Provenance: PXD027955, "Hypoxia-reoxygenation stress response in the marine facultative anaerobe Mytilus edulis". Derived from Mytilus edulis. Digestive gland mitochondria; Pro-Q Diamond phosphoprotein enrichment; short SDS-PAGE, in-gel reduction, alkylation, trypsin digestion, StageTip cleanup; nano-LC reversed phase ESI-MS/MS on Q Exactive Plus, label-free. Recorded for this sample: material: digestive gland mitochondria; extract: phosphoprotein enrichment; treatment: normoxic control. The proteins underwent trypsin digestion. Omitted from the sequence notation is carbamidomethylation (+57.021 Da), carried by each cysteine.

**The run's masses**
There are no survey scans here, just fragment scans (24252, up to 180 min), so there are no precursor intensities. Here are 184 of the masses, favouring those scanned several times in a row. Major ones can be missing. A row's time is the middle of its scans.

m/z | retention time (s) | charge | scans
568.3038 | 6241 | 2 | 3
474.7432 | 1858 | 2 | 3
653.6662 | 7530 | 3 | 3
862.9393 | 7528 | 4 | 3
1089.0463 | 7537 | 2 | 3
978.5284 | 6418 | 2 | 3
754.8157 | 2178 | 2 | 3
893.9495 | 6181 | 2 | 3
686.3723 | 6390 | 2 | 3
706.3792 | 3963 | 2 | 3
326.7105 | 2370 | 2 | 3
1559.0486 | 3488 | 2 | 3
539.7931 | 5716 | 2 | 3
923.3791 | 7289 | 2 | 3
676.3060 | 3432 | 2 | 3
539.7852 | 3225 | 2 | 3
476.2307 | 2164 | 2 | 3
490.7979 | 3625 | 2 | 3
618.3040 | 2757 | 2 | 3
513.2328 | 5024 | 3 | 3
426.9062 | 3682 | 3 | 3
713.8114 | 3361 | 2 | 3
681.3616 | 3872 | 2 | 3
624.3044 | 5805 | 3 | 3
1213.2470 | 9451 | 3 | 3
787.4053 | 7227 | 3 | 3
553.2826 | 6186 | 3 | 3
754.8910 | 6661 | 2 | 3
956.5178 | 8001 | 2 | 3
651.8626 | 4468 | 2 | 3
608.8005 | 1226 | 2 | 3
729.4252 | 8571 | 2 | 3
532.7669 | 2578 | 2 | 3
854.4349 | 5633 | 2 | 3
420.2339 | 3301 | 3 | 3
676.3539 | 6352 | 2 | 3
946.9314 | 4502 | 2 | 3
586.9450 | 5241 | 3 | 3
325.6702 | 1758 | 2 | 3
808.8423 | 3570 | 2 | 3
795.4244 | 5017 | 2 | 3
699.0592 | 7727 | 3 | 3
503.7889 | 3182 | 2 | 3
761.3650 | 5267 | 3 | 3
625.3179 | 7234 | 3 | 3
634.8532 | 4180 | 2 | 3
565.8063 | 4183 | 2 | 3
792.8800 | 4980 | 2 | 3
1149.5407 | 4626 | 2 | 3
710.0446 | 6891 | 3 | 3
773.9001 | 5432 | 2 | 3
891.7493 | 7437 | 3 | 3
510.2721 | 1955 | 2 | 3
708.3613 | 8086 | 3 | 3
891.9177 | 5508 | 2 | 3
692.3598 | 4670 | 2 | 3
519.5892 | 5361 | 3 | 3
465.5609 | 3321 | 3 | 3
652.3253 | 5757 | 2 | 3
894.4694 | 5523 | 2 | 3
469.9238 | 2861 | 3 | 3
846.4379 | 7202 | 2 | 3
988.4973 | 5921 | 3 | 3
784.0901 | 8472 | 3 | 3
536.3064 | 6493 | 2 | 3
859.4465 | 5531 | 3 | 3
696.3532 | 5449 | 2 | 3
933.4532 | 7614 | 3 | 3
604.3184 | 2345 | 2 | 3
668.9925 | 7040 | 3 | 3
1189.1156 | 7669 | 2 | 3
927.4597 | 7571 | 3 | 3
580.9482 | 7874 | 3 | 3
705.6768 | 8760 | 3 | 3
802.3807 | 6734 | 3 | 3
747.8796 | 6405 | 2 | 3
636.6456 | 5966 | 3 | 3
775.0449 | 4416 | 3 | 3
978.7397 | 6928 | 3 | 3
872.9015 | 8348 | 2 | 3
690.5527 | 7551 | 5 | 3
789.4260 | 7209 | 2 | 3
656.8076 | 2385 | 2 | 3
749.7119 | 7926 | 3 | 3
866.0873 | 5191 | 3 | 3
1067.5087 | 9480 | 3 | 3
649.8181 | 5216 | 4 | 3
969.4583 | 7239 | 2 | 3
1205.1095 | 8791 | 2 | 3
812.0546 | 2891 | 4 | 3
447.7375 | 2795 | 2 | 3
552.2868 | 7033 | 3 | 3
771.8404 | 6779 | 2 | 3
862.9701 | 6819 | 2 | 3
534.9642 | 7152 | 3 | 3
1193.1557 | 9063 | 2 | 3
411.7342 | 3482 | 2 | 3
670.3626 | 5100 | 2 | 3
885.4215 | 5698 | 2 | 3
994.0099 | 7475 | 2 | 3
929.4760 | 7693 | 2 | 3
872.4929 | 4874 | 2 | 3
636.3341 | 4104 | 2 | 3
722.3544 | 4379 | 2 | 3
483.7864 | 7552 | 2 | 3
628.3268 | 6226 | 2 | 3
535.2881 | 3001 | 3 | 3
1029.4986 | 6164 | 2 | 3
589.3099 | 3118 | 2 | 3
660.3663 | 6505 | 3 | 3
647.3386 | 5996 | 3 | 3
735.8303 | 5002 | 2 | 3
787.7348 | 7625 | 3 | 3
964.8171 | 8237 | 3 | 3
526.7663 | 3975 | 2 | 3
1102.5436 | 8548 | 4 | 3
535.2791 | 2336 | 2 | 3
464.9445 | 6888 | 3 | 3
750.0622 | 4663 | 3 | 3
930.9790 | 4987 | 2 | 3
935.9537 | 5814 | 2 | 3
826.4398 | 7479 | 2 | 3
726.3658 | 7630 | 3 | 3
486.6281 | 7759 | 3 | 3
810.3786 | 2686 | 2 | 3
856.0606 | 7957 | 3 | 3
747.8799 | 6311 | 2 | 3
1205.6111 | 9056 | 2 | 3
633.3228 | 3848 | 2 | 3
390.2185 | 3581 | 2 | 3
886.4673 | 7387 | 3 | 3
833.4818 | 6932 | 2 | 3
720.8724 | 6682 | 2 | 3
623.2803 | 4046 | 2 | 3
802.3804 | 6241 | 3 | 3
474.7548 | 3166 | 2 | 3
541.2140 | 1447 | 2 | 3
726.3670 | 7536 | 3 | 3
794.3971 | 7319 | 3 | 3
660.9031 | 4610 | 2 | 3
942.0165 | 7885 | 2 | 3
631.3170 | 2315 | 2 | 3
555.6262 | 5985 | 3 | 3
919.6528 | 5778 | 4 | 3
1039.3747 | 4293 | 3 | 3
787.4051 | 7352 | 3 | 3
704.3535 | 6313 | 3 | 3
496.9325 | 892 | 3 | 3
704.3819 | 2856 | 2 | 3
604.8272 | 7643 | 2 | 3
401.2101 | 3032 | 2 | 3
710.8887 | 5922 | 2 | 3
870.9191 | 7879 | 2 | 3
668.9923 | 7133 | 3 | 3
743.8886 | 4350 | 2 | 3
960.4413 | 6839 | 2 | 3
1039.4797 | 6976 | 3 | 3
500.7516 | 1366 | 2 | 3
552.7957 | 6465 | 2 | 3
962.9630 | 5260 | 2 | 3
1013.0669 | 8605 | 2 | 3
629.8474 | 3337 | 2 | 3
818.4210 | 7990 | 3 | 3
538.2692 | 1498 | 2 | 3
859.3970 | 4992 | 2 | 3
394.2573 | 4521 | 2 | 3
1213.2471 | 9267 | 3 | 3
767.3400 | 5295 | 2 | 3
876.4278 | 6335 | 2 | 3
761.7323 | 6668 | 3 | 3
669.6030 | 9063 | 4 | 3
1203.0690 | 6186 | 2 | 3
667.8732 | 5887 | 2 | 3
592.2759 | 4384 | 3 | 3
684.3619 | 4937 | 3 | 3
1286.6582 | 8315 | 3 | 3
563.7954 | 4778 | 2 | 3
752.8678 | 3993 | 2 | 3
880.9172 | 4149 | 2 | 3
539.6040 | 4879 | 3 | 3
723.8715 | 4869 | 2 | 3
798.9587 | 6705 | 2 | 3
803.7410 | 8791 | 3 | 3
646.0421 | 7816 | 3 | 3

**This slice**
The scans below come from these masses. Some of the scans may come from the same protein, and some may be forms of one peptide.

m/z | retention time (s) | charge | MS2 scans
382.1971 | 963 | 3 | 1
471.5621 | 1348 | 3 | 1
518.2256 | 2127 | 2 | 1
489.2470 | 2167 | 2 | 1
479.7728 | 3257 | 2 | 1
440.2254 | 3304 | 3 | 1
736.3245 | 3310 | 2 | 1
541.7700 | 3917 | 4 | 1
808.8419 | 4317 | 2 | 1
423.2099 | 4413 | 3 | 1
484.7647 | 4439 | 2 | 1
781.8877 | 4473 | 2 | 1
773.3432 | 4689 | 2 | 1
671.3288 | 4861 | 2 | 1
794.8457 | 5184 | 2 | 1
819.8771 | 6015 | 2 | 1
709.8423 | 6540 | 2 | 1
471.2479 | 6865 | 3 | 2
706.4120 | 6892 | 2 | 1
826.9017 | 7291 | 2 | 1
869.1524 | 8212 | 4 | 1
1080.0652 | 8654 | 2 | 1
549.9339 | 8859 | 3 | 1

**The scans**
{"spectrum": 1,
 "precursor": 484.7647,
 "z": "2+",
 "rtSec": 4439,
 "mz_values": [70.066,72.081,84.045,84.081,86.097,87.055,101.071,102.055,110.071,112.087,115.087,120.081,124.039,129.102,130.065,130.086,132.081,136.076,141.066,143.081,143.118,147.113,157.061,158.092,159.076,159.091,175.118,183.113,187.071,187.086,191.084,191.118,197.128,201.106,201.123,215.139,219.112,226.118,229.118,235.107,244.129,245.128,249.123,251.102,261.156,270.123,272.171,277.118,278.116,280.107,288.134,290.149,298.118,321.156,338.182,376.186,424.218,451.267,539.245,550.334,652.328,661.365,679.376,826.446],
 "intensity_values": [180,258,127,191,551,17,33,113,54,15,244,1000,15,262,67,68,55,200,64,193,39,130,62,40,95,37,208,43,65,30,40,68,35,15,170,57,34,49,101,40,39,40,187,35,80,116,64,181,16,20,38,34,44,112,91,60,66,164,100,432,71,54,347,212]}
First choice: AAFEVIYR (99%)
Fragment annotation: 175.12 (y1), 338.18 (y2), 451.27 (y3), 550.33 (y4), 679.38 (y5), 826.45 (y6), 143.08 (b2), 290.15 (b3), 158.09 (y1-17), 321.16 (y2-17), 661.37 (y5-18), 115.09 (a2), 191.12 (internal AF-28), 201.12 (internal EV-28), 219.11 (internal AF), 229.12 (internal EV), 249.12 (internal FE-28), 277.12 (internal FE), 376.19 (internal FEV), 72.08 (Imm-V), 84.05 (Imm-E-18), 86.10 (Imm-L/I), 102.06 (Imm-E), 112.09 (Imm-R-17), 120.08 (Imm-F), 136.08 (Imm-Y)

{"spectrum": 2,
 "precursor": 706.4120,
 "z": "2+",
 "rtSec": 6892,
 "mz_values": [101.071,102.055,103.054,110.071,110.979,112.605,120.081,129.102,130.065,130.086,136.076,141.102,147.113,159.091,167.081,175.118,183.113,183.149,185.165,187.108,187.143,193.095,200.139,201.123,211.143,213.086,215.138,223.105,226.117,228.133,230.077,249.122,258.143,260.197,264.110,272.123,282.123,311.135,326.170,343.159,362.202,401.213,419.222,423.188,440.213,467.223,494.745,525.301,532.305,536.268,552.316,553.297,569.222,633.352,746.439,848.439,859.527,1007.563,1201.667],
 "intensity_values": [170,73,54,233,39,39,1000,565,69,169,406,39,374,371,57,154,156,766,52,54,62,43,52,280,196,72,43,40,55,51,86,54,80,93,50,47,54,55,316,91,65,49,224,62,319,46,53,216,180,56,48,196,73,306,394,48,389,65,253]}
First choice: PIDNILLTLGSQK (99%)
Fragment annotation: 147.11 (y1), 362.20 (y3), 419.22 (y4), 532.31 (y5), 633.35 (y6), 746.44 (y7), 859.53 (y8), 1201.67 (y11), 211.14 (b2), 326.17 (b3), 440.21 (b4), 553.30 (b5), 129.10 (y1-18), 130.09 (y1-17), 258.14 (y2-17), 401.21 (y4-18), 423.19 (b4-17), 536.27 (b5-17), 183.15 (a2), 525.30 (a5), 187.14 (internal LT-28), 200.14 (internal NI-28), 215.14 (internal LT), 228.13 (internal NI), 230.08 (internal DN), 343.16 (internal IDN), 101.07 (Imm-Q)

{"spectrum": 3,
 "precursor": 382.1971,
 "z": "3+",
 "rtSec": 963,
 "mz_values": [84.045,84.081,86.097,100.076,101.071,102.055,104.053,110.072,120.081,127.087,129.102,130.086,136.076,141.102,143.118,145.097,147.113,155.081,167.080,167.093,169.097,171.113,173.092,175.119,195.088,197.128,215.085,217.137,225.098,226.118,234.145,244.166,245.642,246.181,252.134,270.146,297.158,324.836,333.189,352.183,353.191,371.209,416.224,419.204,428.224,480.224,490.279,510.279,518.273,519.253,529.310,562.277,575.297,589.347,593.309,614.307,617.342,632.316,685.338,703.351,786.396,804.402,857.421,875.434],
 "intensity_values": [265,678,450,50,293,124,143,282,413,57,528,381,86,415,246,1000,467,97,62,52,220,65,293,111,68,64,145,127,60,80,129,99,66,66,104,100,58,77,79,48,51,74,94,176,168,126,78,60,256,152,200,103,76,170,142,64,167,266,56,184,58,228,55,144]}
First choice: TAPATAGFGHSK (99%)
Fragment annotation: 147.11 (y1), 234.15 (y2), 371.21 (y3), 428.22 (y4), 575.30 (y5), 632.32 (y6), 703.35 (y7), 352.18 (y7^2+), 804.40 (y8), 875.43 (y9), 324.84 (y10^3+), 173.09 (b2), 270.15 (b3), 129.10 (y1-18), 130.09 (y1-17), 353.19 (y3-18), 614.31 (y6-18), 685.34 (y7-18), 786.40 (y8-18), 857.42 (y9-18), 155.08 (b2-18), 252.13 (b3-18), 145.10 (a2), 141.10 (internal AP-28), 167.09 (internal GH-28), 169.10 (internal AP), 195.09 (internal GH), 225.10 (internal HS), 84.08 (Imm-K-17), 110.07 (Imm-H), 120.08 (Imm-F)

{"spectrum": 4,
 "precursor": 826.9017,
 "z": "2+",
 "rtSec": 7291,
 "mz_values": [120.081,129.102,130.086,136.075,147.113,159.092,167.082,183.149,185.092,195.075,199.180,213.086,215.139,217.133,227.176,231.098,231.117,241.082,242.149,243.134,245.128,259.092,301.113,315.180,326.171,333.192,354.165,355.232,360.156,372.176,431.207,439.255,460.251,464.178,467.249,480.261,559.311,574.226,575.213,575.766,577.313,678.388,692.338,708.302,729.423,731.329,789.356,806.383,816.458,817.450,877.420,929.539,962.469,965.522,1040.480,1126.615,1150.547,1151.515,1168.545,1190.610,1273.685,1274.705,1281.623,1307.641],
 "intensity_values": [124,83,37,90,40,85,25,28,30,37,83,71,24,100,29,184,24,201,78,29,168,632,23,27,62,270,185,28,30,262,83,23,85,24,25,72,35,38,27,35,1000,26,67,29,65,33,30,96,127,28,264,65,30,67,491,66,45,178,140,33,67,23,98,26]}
First choice: EELLQYANDPFWK (99%)
Fragment annotation: 147.11 (y1), 333.19 (y2), 480.26 (y3), 577.31 (y4), 692.34 (y5), 806.38 (y6), 877.42 (y7), 1040.48 (y8), 1168.55 (y9), 1281.62 (y10), 259.09 (b2), 372.18 (b3), 129.10 (y1-18), 130.09 (y1-17), 315.18 (y2-18), 789.36 (y6-17), 1151.52 (y9-17), 575.77 (y9-18^2+), 241.08 (b2-18), 354.17 (b3-18), 467.25 (b4-18), 231.10 (a2), 185.09 (internal DP-28), 199.18 (internal LL-28), 213.09 (internal DP), 215.14 (internal EL-28), 217.13 (internal PF-28), 227.18 (internal LL), 242.15 (internal LQ), 243.13 (internal EL), 245.13 (internal PF), 301.11 (internal AND), 355.23 (internal LLQ), 360.16 (internal DPF), 431.21 (internal PFW), 464.18 (internal YAND), 120.08 (Imm-F), 136.08 (Imm-Y), 159.09 (Imm-W)

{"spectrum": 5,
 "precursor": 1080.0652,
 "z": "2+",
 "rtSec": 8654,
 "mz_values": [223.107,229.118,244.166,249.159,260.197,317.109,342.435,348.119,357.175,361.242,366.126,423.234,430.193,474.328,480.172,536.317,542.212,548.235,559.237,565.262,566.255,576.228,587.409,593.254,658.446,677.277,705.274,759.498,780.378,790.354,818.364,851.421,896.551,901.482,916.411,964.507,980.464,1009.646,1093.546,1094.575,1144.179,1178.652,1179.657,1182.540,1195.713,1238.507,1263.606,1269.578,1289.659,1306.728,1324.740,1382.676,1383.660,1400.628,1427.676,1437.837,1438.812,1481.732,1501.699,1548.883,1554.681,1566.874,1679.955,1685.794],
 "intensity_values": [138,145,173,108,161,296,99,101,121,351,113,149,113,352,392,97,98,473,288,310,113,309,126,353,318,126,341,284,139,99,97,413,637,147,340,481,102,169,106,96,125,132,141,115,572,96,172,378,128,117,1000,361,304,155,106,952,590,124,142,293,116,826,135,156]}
First choice: YSDNLELEDAIHTAILTLK (99%)
Fragment annotation: 260.20 (y2), 361.24 (y3), 474.33 (y4), 587.41 (y5), 658.45 (y6), 759.50 (y7), 896.55 (y8), 1009.65 (y9), 1195.71 (y11), 1324.74 (y12), 1437.84 (y13), 1566.87 (y14), 1679.96 (y15), 366.13 (b3), 480.17 (b4), 593.25 (b5), 1400.63 (b12), 1501.70 (b13), 1685.79 (b15), 1306.73 (y12-18), 1548.88 (y14-18), 348.12 (b3-18), 576.23 (b5-17), 705.27 (b6-17), 818.36 (b7-17), 1554.68 (b14-18), 223.11 (a2), 565.26 (a5), 317.11 (internal SDN), 357.18 (internal NLE), 423.23 (internal AIHT), 430.19 (internal SDNL)

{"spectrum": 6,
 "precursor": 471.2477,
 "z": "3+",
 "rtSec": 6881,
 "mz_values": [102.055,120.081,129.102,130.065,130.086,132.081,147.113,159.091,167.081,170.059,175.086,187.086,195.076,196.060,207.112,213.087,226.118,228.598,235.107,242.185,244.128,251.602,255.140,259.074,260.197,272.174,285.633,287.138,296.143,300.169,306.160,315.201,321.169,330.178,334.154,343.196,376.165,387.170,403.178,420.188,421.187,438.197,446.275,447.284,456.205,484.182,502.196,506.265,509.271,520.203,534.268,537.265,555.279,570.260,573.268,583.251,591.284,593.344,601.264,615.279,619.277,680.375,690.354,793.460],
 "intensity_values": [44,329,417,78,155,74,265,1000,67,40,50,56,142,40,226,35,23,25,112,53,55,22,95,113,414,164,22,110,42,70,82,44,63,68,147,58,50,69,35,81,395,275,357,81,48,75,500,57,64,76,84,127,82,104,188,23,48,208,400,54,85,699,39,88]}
First choice: EM[Oxidation]KDVLSFWLK (99%)
Fragment annotation: 147.11 (y1), 260.20 (y2), 446.28 (y3), 593.34 (y4), 680.38 (y5), 793.46 (y6), 520.20 (b4), 619.28 (b5), 129.10 (y1-18), 130.09 (y1-17), 242.19 (y2-18), 213.09 (b2-64), 259.07 (b2-18), 387.17 (b3-18), 456.21 (b4-64), 502.20 (b4-18), 251.60 (b4-18^2+), 555.28 (b5-64), 601.26 (b5-18), 102.06 (a1), 591.28 (a5), 207.11 (internal SF-28), 235.11 (internal SF), 244.13 (internal KD), 272.17 (internal WL-28), 300.17 (internal WL), 306.16 (internal FW-28), 334.15 (internal FW), 343.20 (internal KDV), 403.18 (internal SFW-18), 421.19 (internal SFW), 534.27 (internal LSFW), 120.08 (Imm-F), 159.09 (Imm-W)

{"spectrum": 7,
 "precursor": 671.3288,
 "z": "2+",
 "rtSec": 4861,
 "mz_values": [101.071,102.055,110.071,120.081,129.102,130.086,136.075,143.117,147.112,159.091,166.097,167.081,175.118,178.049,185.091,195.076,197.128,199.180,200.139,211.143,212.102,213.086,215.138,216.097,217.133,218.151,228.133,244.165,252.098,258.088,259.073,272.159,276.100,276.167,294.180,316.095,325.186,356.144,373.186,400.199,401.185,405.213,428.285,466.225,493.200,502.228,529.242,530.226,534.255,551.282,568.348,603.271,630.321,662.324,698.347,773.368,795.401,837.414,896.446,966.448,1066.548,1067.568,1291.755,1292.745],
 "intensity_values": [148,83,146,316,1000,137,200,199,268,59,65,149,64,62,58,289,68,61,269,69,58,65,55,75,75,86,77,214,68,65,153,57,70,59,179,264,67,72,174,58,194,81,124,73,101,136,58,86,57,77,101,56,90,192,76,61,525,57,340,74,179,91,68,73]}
First choice: QM[Oxidation]GITPFQEFK (99%)
Fragment annotation: 147.11 (y1), 294.18 (y2), 551.28 (y4), 698.35 (y5), 795.40 (y6), 896.45 (y7), 1066.55 (y9), 276.10 (b2), 129.10 (y1-18), 130.09 (y1-17), 276.17 (y2-18), 405.21 (y3-18), 534.26 (y4-17), 212.10 (b2-64), 258.09 (b2-18), 259.07 (b2-17), 316.10 (b3-17), 529.24 (b5-18), 530.23 (b5-17), 773.37 (b7-18), 101.07 (a1), 662.32 (prec-18^2+), 272.16 (internal GIT), 373.19 (internal PFQ), 502.23 (internal PFQE), 102.06 (Imm-E), 120.08 (Imm-F)

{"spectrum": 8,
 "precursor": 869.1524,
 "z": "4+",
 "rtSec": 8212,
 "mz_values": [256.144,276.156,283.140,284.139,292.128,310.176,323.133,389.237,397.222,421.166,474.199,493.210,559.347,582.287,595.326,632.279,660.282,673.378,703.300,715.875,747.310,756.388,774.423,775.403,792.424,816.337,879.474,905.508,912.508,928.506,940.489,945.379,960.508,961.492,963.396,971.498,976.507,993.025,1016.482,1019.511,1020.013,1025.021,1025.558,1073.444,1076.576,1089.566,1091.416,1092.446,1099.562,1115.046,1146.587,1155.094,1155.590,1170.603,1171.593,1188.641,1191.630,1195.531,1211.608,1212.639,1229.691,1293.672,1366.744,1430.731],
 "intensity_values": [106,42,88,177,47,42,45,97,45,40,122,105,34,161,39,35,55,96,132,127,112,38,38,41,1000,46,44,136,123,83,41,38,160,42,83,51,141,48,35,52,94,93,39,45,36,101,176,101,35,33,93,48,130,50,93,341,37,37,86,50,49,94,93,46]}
First choice: TPM[Oxidation]QWSSEQPNAGFTDPTFM[Oxidation]PWIPLGTNYK (90%)
Fragment annotation: 310.18 (y2), 582.29 (y5), 792.42 (y7), 905.51 (y8), 1188.64 (y10), 474.20 (b4), 660.28 (b5), 747.31 (b6), 775.40 (y7-17), 816.34 (b7-18), 945.38 (b8-18), 1073.44 (b9-18), 256.14 (internal PW-28), 283.14 (internal PNA), 284.14 (internal PW), 397.22 (internal PWI), 493.21 (internal PTFM[Oxidation])

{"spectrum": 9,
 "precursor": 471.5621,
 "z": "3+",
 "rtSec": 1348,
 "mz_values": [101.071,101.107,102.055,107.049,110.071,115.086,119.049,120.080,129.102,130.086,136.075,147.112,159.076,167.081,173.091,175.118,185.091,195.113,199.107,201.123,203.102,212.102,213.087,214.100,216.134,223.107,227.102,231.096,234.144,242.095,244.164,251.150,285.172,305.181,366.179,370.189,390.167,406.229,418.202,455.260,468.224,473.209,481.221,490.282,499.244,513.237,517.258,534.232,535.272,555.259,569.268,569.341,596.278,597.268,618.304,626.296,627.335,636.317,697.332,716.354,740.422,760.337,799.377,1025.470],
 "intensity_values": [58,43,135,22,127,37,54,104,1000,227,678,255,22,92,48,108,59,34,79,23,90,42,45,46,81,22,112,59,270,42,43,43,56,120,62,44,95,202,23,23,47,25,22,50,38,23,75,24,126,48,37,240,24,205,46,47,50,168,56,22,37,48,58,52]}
First choice: QMKPEYTETASK (99%)
Fragment annotation: 147.11 (y1), 234.14 (y2), 305.18 (y3), 406.23 (y4), 535.27 (y5), 636.32 (y6), 799.38 (y7), 1025.47 (y9), 513.24 (y9^2+), 129.10 (y1-18), 130.09 (y1-17), 216.13 (y2-18), 517.26 (y5-18), 618.30 (y6-18), 242.10 (b2-18), 370.19 (b3-18), 468.22 (b4-17), 596.28 (b5-18), 597.27 (b5-17), 760.34 (b6-17), 101.07 (a1), 159.08 (internal AS), 173.09 (internal TA), 199.11 (internal PE-28), 203.10 (internal TE-28), 213.09 (internal TE-18), 227.10 (internal PE), 231.10 (internal TE), 390.17 (internal PEY), 101.11 (Imm-K), 102.06 (Imm-E), 136.08 (Imm-Y)

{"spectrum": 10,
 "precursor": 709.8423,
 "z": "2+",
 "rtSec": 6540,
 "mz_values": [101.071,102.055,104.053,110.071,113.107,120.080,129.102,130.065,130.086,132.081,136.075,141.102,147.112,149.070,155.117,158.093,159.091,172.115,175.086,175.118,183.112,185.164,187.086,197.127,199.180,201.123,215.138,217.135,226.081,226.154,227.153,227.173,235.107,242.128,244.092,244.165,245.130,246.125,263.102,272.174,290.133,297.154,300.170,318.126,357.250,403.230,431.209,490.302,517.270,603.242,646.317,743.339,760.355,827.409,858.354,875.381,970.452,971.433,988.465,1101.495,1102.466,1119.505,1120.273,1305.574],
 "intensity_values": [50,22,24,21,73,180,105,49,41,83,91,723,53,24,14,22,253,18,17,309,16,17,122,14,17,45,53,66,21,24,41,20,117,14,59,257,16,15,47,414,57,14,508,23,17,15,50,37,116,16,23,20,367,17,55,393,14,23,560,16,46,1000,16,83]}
First choice: IWMLDNENLDR (99%)
Fragment annotation: 175.12 (y1), 403.23 (y3), 517.27 (y4), 646.32 (y5), 760.36 (y6), 875.38 (y7), 988.47 (y8), 1119.51 (y9), 1305.57 (y10), 300.17 (b2), 431.21 (b3), 158.09 (y1-17), 858.35 (y7-17), 970.45 (y8-18), 971.43 (y8-17), 1101.50 (y9-18), 272.17 (a2), 217.14 (internal ML-28), 226.08 (internal NE-18), 244.09 (internal NE), 245.13 (internal ML), 290.13 (internal WM-28), 318.13 (internal WM), 102.06 (Imm-E), 104.05 (Imm-M), 159.09 (Imm-W)

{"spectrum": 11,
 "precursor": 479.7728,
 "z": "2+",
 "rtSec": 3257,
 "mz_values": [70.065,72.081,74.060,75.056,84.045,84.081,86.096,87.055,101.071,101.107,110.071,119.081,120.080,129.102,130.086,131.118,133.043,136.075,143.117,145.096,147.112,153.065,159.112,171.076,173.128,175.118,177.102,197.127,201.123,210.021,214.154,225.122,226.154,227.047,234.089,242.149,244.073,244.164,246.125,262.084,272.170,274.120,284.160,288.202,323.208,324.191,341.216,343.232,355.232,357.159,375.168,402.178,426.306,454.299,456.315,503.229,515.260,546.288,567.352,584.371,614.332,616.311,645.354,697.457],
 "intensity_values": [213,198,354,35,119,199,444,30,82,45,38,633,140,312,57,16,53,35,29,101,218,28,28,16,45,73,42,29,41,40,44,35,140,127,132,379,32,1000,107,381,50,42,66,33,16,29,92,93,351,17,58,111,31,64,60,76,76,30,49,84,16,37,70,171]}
First choice: TCIQLVPK (99%)
Fragment annotation: 147.11 (y1), 244.16 (y2), 343.23 (y3), 456.32 (y4), 584.37 (y5), 697.46 (y6), 262.08 (b2), 375.17 (b3), 503.23 (b4), 616.31 (b5), 129.10 (y1-18), 130.09 (y1-17), 226.15 (y2-18), 567.35 (y5-17), 244.07 (b2-18), 357.16 (b3-18), 74.06 (a1), 234.09 (a2), 197.13 (internal VP), 214.15 (internal IQ-28), 242.15 (internal IQ), 246.13 (internal CI-28), 274.12 (internal CI), 341.22 (internal QLV), 355.23 (internal IQL), 402.18 (internal CIQ), 454.30 (internal IQLV), 515.26 (internal CIQL), 70.07 (Imm-P), 72.08 (Imm-V), 84.05 (Imm-Q-17), 84.08 (Imm-K-17), 86.10 (Imm-L/I), 101.07 (Imm-Q), 101.11 (Imm-K), 133.04 (Imm-C(cam))

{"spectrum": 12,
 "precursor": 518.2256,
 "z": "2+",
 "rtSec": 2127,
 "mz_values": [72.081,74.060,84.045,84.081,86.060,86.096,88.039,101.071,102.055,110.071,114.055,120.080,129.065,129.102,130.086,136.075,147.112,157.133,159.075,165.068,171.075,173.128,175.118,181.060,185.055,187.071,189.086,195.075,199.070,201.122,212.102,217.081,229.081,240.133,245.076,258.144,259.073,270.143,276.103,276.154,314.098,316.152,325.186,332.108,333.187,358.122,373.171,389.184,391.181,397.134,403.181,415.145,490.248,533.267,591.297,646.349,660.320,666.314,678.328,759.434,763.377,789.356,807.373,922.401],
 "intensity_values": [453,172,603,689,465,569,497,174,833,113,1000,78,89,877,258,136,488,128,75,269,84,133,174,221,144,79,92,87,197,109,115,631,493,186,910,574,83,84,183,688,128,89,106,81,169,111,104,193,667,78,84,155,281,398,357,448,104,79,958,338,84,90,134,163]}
First choice: [Acetyl]-ADESTVDEK (99%)
Fragment annotation: 147.11 (y1), 276.15 (y2), 391.18 (y3), 490.25 (y4), 591.30 (y5), 678.33 (y6), 807.37 (y7), 922.40 (y8), 114.06 (b1), 229.08 (b2), 358.12 (b3), 129.10 (y1-18), 130.09 (y1-17), 258.14 (y2-18), 373.17 (y3-18), 660.32 (y6-18), 789.36 (y7-18), 86.06 (a1), 314.10 (internal DES-18), 332.11 (internal DES), 403.18 (internal STVD), 72.08 (Imm-V), 74.06 (Imm-T), 84.05 (Imm-E-18), 84.08 (Imm-K-17), 88.04 (Imm-D), 102.06 (Imm-E)

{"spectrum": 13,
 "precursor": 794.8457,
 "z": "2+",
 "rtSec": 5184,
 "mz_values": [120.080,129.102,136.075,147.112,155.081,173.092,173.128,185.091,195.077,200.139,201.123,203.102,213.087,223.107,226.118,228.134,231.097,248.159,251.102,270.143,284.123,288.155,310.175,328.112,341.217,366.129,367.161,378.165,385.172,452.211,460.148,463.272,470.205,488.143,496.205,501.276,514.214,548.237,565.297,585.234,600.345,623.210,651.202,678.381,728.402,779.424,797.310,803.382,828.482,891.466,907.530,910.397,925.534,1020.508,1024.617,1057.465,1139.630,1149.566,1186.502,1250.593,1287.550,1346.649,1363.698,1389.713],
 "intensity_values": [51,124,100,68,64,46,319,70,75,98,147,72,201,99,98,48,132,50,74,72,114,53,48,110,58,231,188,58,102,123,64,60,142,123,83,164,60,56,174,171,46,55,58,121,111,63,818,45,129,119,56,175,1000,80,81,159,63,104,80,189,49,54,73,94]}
First choice: ETATEFLPDDCYK (99%)
Fragment annotation: 147.11 (y1), 310.18 (y2), 470.21 (y3), 585.23 (y4), 797.31 (y6), 910.40 (y7), 1057.47 (y8), 1186.50 (y9), 1287.55 (y10), 231.10 (b2), 129.10 (y1-18), 213.09 (b2-18), 284.12 (b3-18), 385.17 (b4-18), 514.21 (b5-18), 203.10 (a2), 328.11 (internal PDD), 378.17 (internal TEF), 488.14 (internal PDDC), 651.20 (internal PDDCY), 120.08 (Imm-F), 136.08 (Imm-Y)
Further peaks fit a co-eluting peptide: TVSYDVPPQEILTK, charge 2, m/z 795.42; its peaks: 201.12 (b2), 248.16 (y2), 288.16 (b3), 828.48 (y7), 925.53 (y8), 1139.63 (y10), 1389.71 (y12)

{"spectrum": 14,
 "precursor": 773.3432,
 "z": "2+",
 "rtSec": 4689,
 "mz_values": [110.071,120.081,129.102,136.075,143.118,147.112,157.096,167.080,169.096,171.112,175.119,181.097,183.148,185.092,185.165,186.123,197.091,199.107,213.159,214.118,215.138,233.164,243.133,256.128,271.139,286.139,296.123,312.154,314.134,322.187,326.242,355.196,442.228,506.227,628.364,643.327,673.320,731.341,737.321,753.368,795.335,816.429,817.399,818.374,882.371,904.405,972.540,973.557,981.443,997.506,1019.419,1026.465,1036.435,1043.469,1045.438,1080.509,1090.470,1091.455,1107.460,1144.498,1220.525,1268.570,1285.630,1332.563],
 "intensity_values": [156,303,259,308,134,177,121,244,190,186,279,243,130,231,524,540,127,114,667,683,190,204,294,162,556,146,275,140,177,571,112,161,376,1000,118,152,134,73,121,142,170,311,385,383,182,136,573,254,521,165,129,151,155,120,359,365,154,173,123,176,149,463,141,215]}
First choice: NVGMVYSGM[Oxidation]GPDFR (99%)
Fragment annotation: 175.12 (y1), 322.19 (y2), 882.37 (y8), 1045.44 (y9), 1144.50 (y10), 1332.56 (y12), 214.12 (b2), 271.14 (b3), 731.34 (y7-64), 818.37 (y8-64), 981.44 (y9-64), 1080.51 (y10-64), 1268.57 (y12-64), 197.09 (b2-17), 1091.46 (b11-18), 186.12 (a2), 120.08 (Imm-F), 136.08 (Imm-Y)
Further peaks fit a co-eluting peptide: VLLEADSPVDPM[Oxidation]DK, charge 2, m/z 772.88; its peaks: 147.11 (y1), 213.16 (b2), 326.24 (b3), 506.23 (y4), 904.41 (y8), 1090.47 (y10)

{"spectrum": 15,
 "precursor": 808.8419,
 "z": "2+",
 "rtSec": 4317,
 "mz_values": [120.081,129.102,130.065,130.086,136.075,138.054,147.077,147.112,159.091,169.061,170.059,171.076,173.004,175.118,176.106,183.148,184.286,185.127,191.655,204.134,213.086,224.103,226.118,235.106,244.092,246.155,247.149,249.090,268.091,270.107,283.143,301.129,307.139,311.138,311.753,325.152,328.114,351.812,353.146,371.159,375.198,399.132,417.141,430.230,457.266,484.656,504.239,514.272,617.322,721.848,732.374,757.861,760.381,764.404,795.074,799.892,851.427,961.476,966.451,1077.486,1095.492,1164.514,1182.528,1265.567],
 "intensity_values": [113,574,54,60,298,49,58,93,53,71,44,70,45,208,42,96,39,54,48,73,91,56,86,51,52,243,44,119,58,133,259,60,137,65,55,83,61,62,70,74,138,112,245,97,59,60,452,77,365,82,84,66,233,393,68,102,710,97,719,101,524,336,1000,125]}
First choice: EGTM[Oxidation]SEDSFIEEAR (99%)
Fragment annotation: 175.12 (y1), 246.16 (y2), 375.20 (y3), 504.24 (y4), 617.32 (y5), 851.43 (y7), 966.45 (y8), 1095.49 (y9), 1182.53 (y10), 1077.49 (y9-18), 1164.51 (y10-18), 1265.57 (y11-64), 169.06 (b2-18), 270.11 (b3-18), 417.14 (b4-18), 235.11 (internal SF), 249.09 (internal TM[Oxidation]), 120.08 (Imm-F)

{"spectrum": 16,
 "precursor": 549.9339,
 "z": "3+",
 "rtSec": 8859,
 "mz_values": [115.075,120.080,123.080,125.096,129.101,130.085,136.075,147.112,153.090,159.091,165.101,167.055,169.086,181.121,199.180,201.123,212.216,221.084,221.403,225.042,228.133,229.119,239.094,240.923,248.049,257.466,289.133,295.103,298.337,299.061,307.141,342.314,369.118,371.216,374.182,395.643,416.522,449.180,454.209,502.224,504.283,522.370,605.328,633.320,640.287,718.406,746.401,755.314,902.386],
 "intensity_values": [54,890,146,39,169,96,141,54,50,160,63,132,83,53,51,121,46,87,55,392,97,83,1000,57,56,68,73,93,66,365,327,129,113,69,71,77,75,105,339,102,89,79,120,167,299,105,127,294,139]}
First choice: KFDLEIFDWFCK (99%)
Fragment annotation: 147.11 (y1), 307.14 (y2), 454.21 (y3), 640.29 (y4), 755.31 (y5), 902.39 (y6), 504.28 (b4), 633.32 (b5), 746.40 (b6), 129.10 (y1-18), 130.09 (y1-17), 289.13 (y2-18), 605.33 (a5), 718.41 (a6), 449.18 (internal FDW), 120.08 (Imm-F), 159.09 (Imm-W)

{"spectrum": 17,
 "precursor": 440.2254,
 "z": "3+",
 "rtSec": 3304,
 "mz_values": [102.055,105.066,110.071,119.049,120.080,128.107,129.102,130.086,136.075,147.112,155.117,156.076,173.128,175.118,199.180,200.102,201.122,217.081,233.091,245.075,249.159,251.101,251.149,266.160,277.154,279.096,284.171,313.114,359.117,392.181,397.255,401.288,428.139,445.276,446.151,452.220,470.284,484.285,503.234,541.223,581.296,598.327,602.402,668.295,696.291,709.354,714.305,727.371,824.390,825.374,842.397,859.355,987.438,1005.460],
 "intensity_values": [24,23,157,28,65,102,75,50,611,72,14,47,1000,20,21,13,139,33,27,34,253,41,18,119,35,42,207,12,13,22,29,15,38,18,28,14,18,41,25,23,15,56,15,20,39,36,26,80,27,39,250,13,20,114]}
First choice: SILYDENSIHK (99%)
Fragment annotation: 147.11 (y1), 284.17 (y2), 397.26 (y3), 484.29 (y4), 598.33 (y5), 727.37 (y6), 842.40 (y7), 1005.46 (y8), 503.23 (y8^2+), 201.12 (b2), 129.10 (y1-18), 130.09 (y1-17), 266.16 (y2-18), 581.30 (y5-17), 709.35 (y6-18), 824.39 (y7-18), 825.37 (y7-17), 173.13 (a2), 217.08 (internal DE-28), 245.08 (internal DE), 249.16 (internal LY-28), 251.10 (internal YD-28), 251.15 (internal IH), 277.15 (internal LY), 279.10 (internal YD), 359.12 (internal DEN), 392.18 (internal LYD), 446.15 (internal DENS), 452.22 (internal NSIH), 102.06 (Imm-E), 110.07 (Imm-H), 136.08 (Imm-Y)

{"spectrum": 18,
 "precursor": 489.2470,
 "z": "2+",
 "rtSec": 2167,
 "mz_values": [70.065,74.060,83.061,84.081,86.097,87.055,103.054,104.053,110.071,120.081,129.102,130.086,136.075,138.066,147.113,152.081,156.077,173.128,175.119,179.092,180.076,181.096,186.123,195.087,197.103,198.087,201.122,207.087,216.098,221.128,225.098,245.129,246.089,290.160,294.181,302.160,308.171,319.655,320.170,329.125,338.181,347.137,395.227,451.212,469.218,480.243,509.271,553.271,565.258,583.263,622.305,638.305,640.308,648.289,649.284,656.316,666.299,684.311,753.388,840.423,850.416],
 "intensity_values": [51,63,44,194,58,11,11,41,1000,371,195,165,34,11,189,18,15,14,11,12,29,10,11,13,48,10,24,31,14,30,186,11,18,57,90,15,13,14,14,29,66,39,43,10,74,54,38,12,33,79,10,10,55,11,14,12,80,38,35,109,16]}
First choice: HSIMNTFK (99%)
Fragment annotation: 147.11 (y1), 294.18 (y2), 395.23 (y3), 509.27 (y4), 640.31 (y5), 753.39 (y6), 840.42 (y7), 225.10 (b2), 338.18 (b3), 469.22 (b4), 583.26 (b5), 684.31 (b6), 129.10 (y1-18), 130.09 (y1-17), 622.31 (y5-18), 207.09 (b2-18), 320.17 (b3-18), 451.21 (b4-18), 565.26 (b5-18), 666.30 (b6-18), 197.10 (a2), 656.32 (a6), 480.24 (prec-18^2+), 173.13 (internal SI-28), 198.09 (internal NT-18), 201.12 (internal SI), 216.10 (internal NT), 245.13 (internal IM), 246.09 (internal MN), 329.13 (internal MNT-18), 347.14 (internal MNT), 74.06 (Imm-T), 84.08 (Imm-K-17), 86.10 (Imm-L/I), 87.06 (Imm-N), 104.05 (Imm-M), 110.07 (Imm-H), 120.08 (Imm-F)

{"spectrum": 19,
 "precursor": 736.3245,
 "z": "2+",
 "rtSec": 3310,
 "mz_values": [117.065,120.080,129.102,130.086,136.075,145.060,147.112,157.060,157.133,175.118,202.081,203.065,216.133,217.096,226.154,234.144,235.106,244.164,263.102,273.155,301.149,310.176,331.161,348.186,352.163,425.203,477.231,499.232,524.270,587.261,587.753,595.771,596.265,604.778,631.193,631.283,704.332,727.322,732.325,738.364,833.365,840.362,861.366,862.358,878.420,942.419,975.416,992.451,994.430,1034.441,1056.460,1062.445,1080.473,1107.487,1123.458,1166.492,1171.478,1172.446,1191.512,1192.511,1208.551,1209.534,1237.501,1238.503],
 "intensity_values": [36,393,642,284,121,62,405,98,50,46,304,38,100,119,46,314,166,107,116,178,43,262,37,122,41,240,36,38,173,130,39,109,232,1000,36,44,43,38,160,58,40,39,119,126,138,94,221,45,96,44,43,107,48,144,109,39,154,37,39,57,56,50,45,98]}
First choice: SGGVDNGM[Oxidation]DVVDYK (99%)
Fragment annotation: 147.11 (y1), 310.18 (y2), 425.20 (y3), 524.27 (y4), 738.36 (y6), 942.42 (y8), 1056.46 (y9), 1171.48 (y10), 145.06 (b2), 202.08 (b3), 301.15 (b4), 129.10 (y1-18), 130.09 (y1-17), 878.42 (y8-64), 1107.49 (y10-64), 117.07 (a2), 273.16 (a4), 727.32 (prec-18^2+), 477.23 (internal VVDY), 136.08 (Imm-Y)

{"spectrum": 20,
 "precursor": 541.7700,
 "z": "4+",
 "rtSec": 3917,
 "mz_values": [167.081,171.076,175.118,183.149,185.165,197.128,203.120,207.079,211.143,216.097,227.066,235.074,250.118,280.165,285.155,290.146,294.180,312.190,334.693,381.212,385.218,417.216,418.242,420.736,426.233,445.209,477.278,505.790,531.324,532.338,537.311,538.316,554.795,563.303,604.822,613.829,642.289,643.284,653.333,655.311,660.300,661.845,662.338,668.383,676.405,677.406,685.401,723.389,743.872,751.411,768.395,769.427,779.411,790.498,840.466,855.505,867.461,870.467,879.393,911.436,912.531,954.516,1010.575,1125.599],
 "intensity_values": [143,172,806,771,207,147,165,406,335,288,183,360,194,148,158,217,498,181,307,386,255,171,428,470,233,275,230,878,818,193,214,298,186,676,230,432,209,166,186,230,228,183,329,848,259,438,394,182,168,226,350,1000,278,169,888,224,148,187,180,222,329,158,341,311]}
First choice: M[Oxidation]SPITNYNTN[Deamidated]GLATHLKDR as its M+1 isotope (90%)
Fragment annotation: 175.12 (y1), 290.15 (y2), 418.24 (y3), 531.32 (y4), 668.38 (y5), 334.69 (y5^2+), 769.43 (y6), 385.22 (y6^2+), 840.47 (y7), 420.74 (y7^2+), 477.28 (y8^2+), 1010.58 (y9), 505.79 (y9^2+), 1125.60 (y10), 563.30 (y10^2+), 613.83 (y11^2+), 235.07 (b2), 445.21 (b4), 660.30 (b6), 554.80 (y10-17^2+), 604.82 (y11-18^2+), 661.85 (y12-18^2+), 662.34 (y12-17^2+), 743.87 (y13-17^2+), 171.08 (b2-64), 381.21 (b4-64), 642.29 (b6-18), 207.08 (a2), 417.22 (a4), 183.15 (internal PI-28), 211.14 (internal PI), 216.10 (internal TN), 294.18 (internal PIT-18), 312.19 (internal PIT), 426.23 (internal PITN)

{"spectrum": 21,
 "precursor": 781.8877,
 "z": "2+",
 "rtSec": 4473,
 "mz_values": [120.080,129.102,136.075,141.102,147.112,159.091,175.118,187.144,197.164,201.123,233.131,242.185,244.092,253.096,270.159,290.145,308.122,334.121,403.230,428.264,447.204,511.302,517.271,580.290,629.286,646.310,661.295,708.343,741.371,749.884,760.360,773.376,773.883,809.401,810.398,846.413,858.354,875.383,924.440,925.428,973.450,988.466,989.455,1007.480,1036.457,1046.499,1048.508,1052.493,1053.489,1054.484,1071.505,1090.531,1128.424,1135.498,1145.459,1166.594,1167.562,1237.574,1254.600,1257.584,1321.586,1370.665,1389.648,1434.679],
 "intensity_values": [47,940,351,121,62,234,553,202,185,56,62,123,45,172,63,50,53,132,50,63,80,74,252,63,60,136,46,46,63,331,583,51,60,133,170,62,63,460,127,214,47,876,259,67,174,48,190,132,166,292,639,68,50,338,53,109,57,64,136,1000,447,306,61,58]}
Relative to scan 10, this peptide measures about 144.09 Da heavier. Shared peaks include scan 10's y1, y3, y4, y5, y6, y7 and y8.
First choice: KIWM[Oxidation]LDNENLDR (99%)
Fragment annotation: 175.12 (y1), 290.15 (y2), 403.23 (y3), 517.27 (y4), 646.31 (y5), 760.36 (y6), 875.38 (y7), 988.47 (y8), 1135.50 (y9), 1321.59 (y10), 661.30 (y10^2+), 1434.68 (y11), 242.19 (b2), 428.26 (b3), 1046.50 (b8), 629.29 (y5-17), 858.35 (y7-17), 1071.51 (y9-64), 1257.58 (y10-64), 1370.67 (y11-64), 511.30 (b4-64), 749.88 (prec-64^2+), 773.38 (prec-17^2+), 447.20 (internal IWM[Oxidation]), 159.09 (Imm-W), 773.88 (prec-17^2+ 13C)

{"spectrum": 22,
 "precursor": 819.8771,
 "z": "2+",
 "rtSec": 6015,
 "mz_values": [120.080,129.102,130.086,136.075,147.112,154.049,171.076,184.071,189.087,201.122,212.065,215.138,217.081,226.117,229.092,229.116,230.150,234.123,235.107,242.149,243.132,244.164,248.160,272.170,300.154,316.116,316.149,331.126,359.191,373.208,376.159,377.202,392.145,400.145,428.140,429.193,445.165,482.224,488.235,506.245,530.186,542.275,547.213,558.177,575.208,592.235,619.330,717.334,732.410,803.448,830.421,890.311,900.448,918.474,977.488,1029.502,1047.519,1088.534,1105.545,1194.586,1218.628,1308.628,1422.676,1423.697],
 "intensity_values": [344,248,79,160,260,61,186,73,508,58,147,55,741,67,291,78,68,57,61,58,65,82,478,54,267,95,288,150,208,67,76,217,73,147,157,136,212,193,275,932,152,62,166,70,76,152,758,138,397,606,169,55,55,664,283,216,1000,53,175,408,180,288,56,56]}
First choice: SENNFEDALIEETK (99%)
Fragment annotation: 147.11 (y1), 248.16 (y2), 377.20 (y3), 506.25 (y4), 619.33 (y5), 732.41 (y6), 803.45 (y7), 918.47 (y8), 1047.52 (y9), 1194.59 (y10), 1308.63 (y11), 1422.68 (y12), 217.08 (b2), 331.13 (b3), 445.17 (b4), 592.24 (b5), 129.10 (y1-18), 130.09 (y1-17), 230.15 (y2-18), 359.19 (y3-18), 488.24 (y4-18), 1029.50 (y9-18), 428.14 (b4-17), 575.21 (b5-17), 890.31 (b8-17), 189.09 (a2), 215.14 (internal IE-28), 229.09 (internal NN), 243.13 (internal IE), 300.15 (internal DAL), 316.12 (internal EDA), 376.16 (internal NNF), 392.15 (internal FED), 120.08 (Imm-F)

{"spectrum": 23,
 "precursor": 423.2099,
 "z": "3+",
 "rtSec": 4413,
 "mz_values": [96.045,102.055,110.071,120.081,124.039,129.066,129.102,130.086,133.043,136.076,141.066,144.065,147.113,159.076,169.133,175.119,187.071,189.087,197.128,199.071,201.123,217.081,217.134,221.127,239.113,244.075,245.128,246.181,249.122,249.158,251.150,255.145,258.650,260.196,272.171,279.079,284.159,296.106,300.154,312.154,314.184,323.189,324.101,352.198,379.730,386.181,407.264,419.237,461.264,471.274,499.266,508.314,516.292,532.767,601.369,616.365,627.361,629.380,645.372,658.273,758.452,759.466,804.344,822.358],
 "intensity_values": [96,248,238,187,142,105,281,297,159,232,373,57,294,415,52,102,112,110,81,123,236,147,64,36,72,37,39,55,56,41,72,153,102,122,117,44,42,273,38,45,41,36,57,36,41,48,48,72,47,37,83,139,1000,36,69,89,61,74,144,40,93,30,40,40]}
First choice: GECYLHTFLK (99%)
Fragment annotation: 147.11 (y1), 260.20 (y2), 407.26 (y3), 508.31 (y4), 645.37 (y5), 323.19 (y5^2+), 758.45 (y6), 379.73 (y6^2+), 461.26 (y7^2+), 187.07 (b2), 129.10 (y1-18), 130.09 (y1-17), 627.36 (y5-18), 314.18 (y5-18^2+), 532.77 (y8-17^2+), 159.08 (a2), 352.20 (internal LHT), 386.18 (internal HTF), 499.27 (internal LHTF), 102.06 (Imm-E), 110.07 (Imm-H), 120.08 (Imm-F), 133.04 (Imm-C(cam)), 136.08 (Imm-Y)

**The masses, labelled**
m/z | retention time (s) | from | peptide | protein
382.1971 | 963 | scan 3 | TAPATAGFGHSK | Tyrosine-protein kinase (A0A8S3UN54)
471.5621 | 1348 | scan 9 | QMKPEYTETASK | PDIA5 (A0A8S3VMF0)
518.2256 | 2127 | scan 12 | [Acetyl]-ADESTVDEK | SLC3A1 (A0A8S3TWK2)
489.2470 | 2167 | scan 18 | HSIMNTFK | SLC3A1 (A0A8S3TWK2)
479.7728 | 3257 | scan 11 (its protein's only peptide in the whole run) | TCIQLVPK | Metalloendopeptidase (A0A8S3U9W0) (rests on one peptide)
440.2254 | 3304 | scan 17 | SILYDENSIHK | Proteasome subunit alpha type (A0A8S3UYV2)
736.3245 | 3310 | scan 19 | SGGVDNGM[Oxidation]DVVDYK | SLC3A1 (A0A8S3TWK2)
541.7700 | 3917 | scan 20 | M[Oxidation]SPITNYNTN[Deamidated]GLATHLKDR as its M+1 isotope | SLC3A1 (A0A8S3TWK2)
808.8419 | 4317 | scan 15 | EGTM[Oxidation]SEDSFIEEAR | Tyrosine-protein kinase (A0A8S3UN54)
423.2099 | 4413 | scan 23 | GECYLHTFLK | SLC3A1 (A0A8S3TWK2)
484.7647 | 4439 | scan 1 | AAFEVIYR | Amine oxidase (A0A8S3QEP6)
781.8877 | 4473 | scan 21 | KIWM[Oxidation]LDNENLDR | SLC3A1 (A0A8S3TWK2)
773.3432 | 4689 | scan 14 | NVGMVYSGM[Oxidation]GPDFR | Proteasome subunit alpha type (A0A8S3UYV2)
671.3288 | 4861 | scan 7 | QM[Oxidation]GITPFQEFK | Tumor protein D54 (A0A8S3TTF4)
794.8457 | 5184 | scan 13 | ETATEFLPDDCYK | Uncharacterized protein (A0A8S3SGV8)
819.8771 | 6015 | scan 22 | SENNFEDALIEETK | Tumor protein D54 (A0A8S3TTF4)
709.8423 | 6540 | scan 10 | IWMLDNENLDR | SLC3A1 (A0A8S3TWK2)
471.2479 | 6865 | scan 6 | EM[Oxidation]KDVLSFWLK | SLC3A1 (A0A8S3TWK2)
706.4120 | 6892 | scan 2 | PIDNILLTLGSQK | Uncharacterized protein (A0A8S3SGV8)
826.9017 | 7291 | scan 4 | EELLQYANDPFWK | SLC3A1 (A0A8S3TWK2)
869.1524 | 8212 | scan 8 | TPM[Oxidation]QWSSEQPNAGFTDPTFM[Oxidation]PWIPLGTNYK | SLC3A1 (A0A8S3TWK2)
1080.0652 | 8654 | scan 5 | YSDNLELEDAIHTAILTLK | Proteasome subunit alpha type (A0A8S3UYV2)
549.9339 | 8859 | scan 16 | KFDLEIFDWFCK | Tyrosine-protein kinase (A0A8S3UN54)

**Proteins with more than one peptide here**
- Scans 2 and 13: 2 peptides of Uncharacterized protein (MEDL_33279, A0A8S3SGV8). These scans cover residues 42-54 and 112-124 of its 169 residues.
- Scans 3, 15 and 16: 3 peptides of Tyrosine-protein kinase (MEDL_55838, A0A8S3UN54). These scans cover residues 349-360, 457-468 and 507-520 of its 729 residues.
- Scans 4, 6, 8, 10, 12, 18, 19, 20, 21 and 23: 10 peptides of SLC3A1 (MEDL_48134, A0A8S3TWK2). These scans cover residues 2-10, 64-76, 175-188, 274-283, 298-308, 427-445, 457-468, 529-558 and 572-579 of its 678 residues.
- Scans 5, 14 and 17: 3 peptides of Proteasome subunit alpha type (MEDL_62465, A0A8S3UYV2). These scans cover residues 53-63, 70-83 and 175-193 of its 231 residues.
- Scans 7 and 22: 2 peptides of Tumor protein D54 (MEDL_47213, A0A8S3TTF4). These scans cover residues 86-96 and 193-206 of its 224 residues.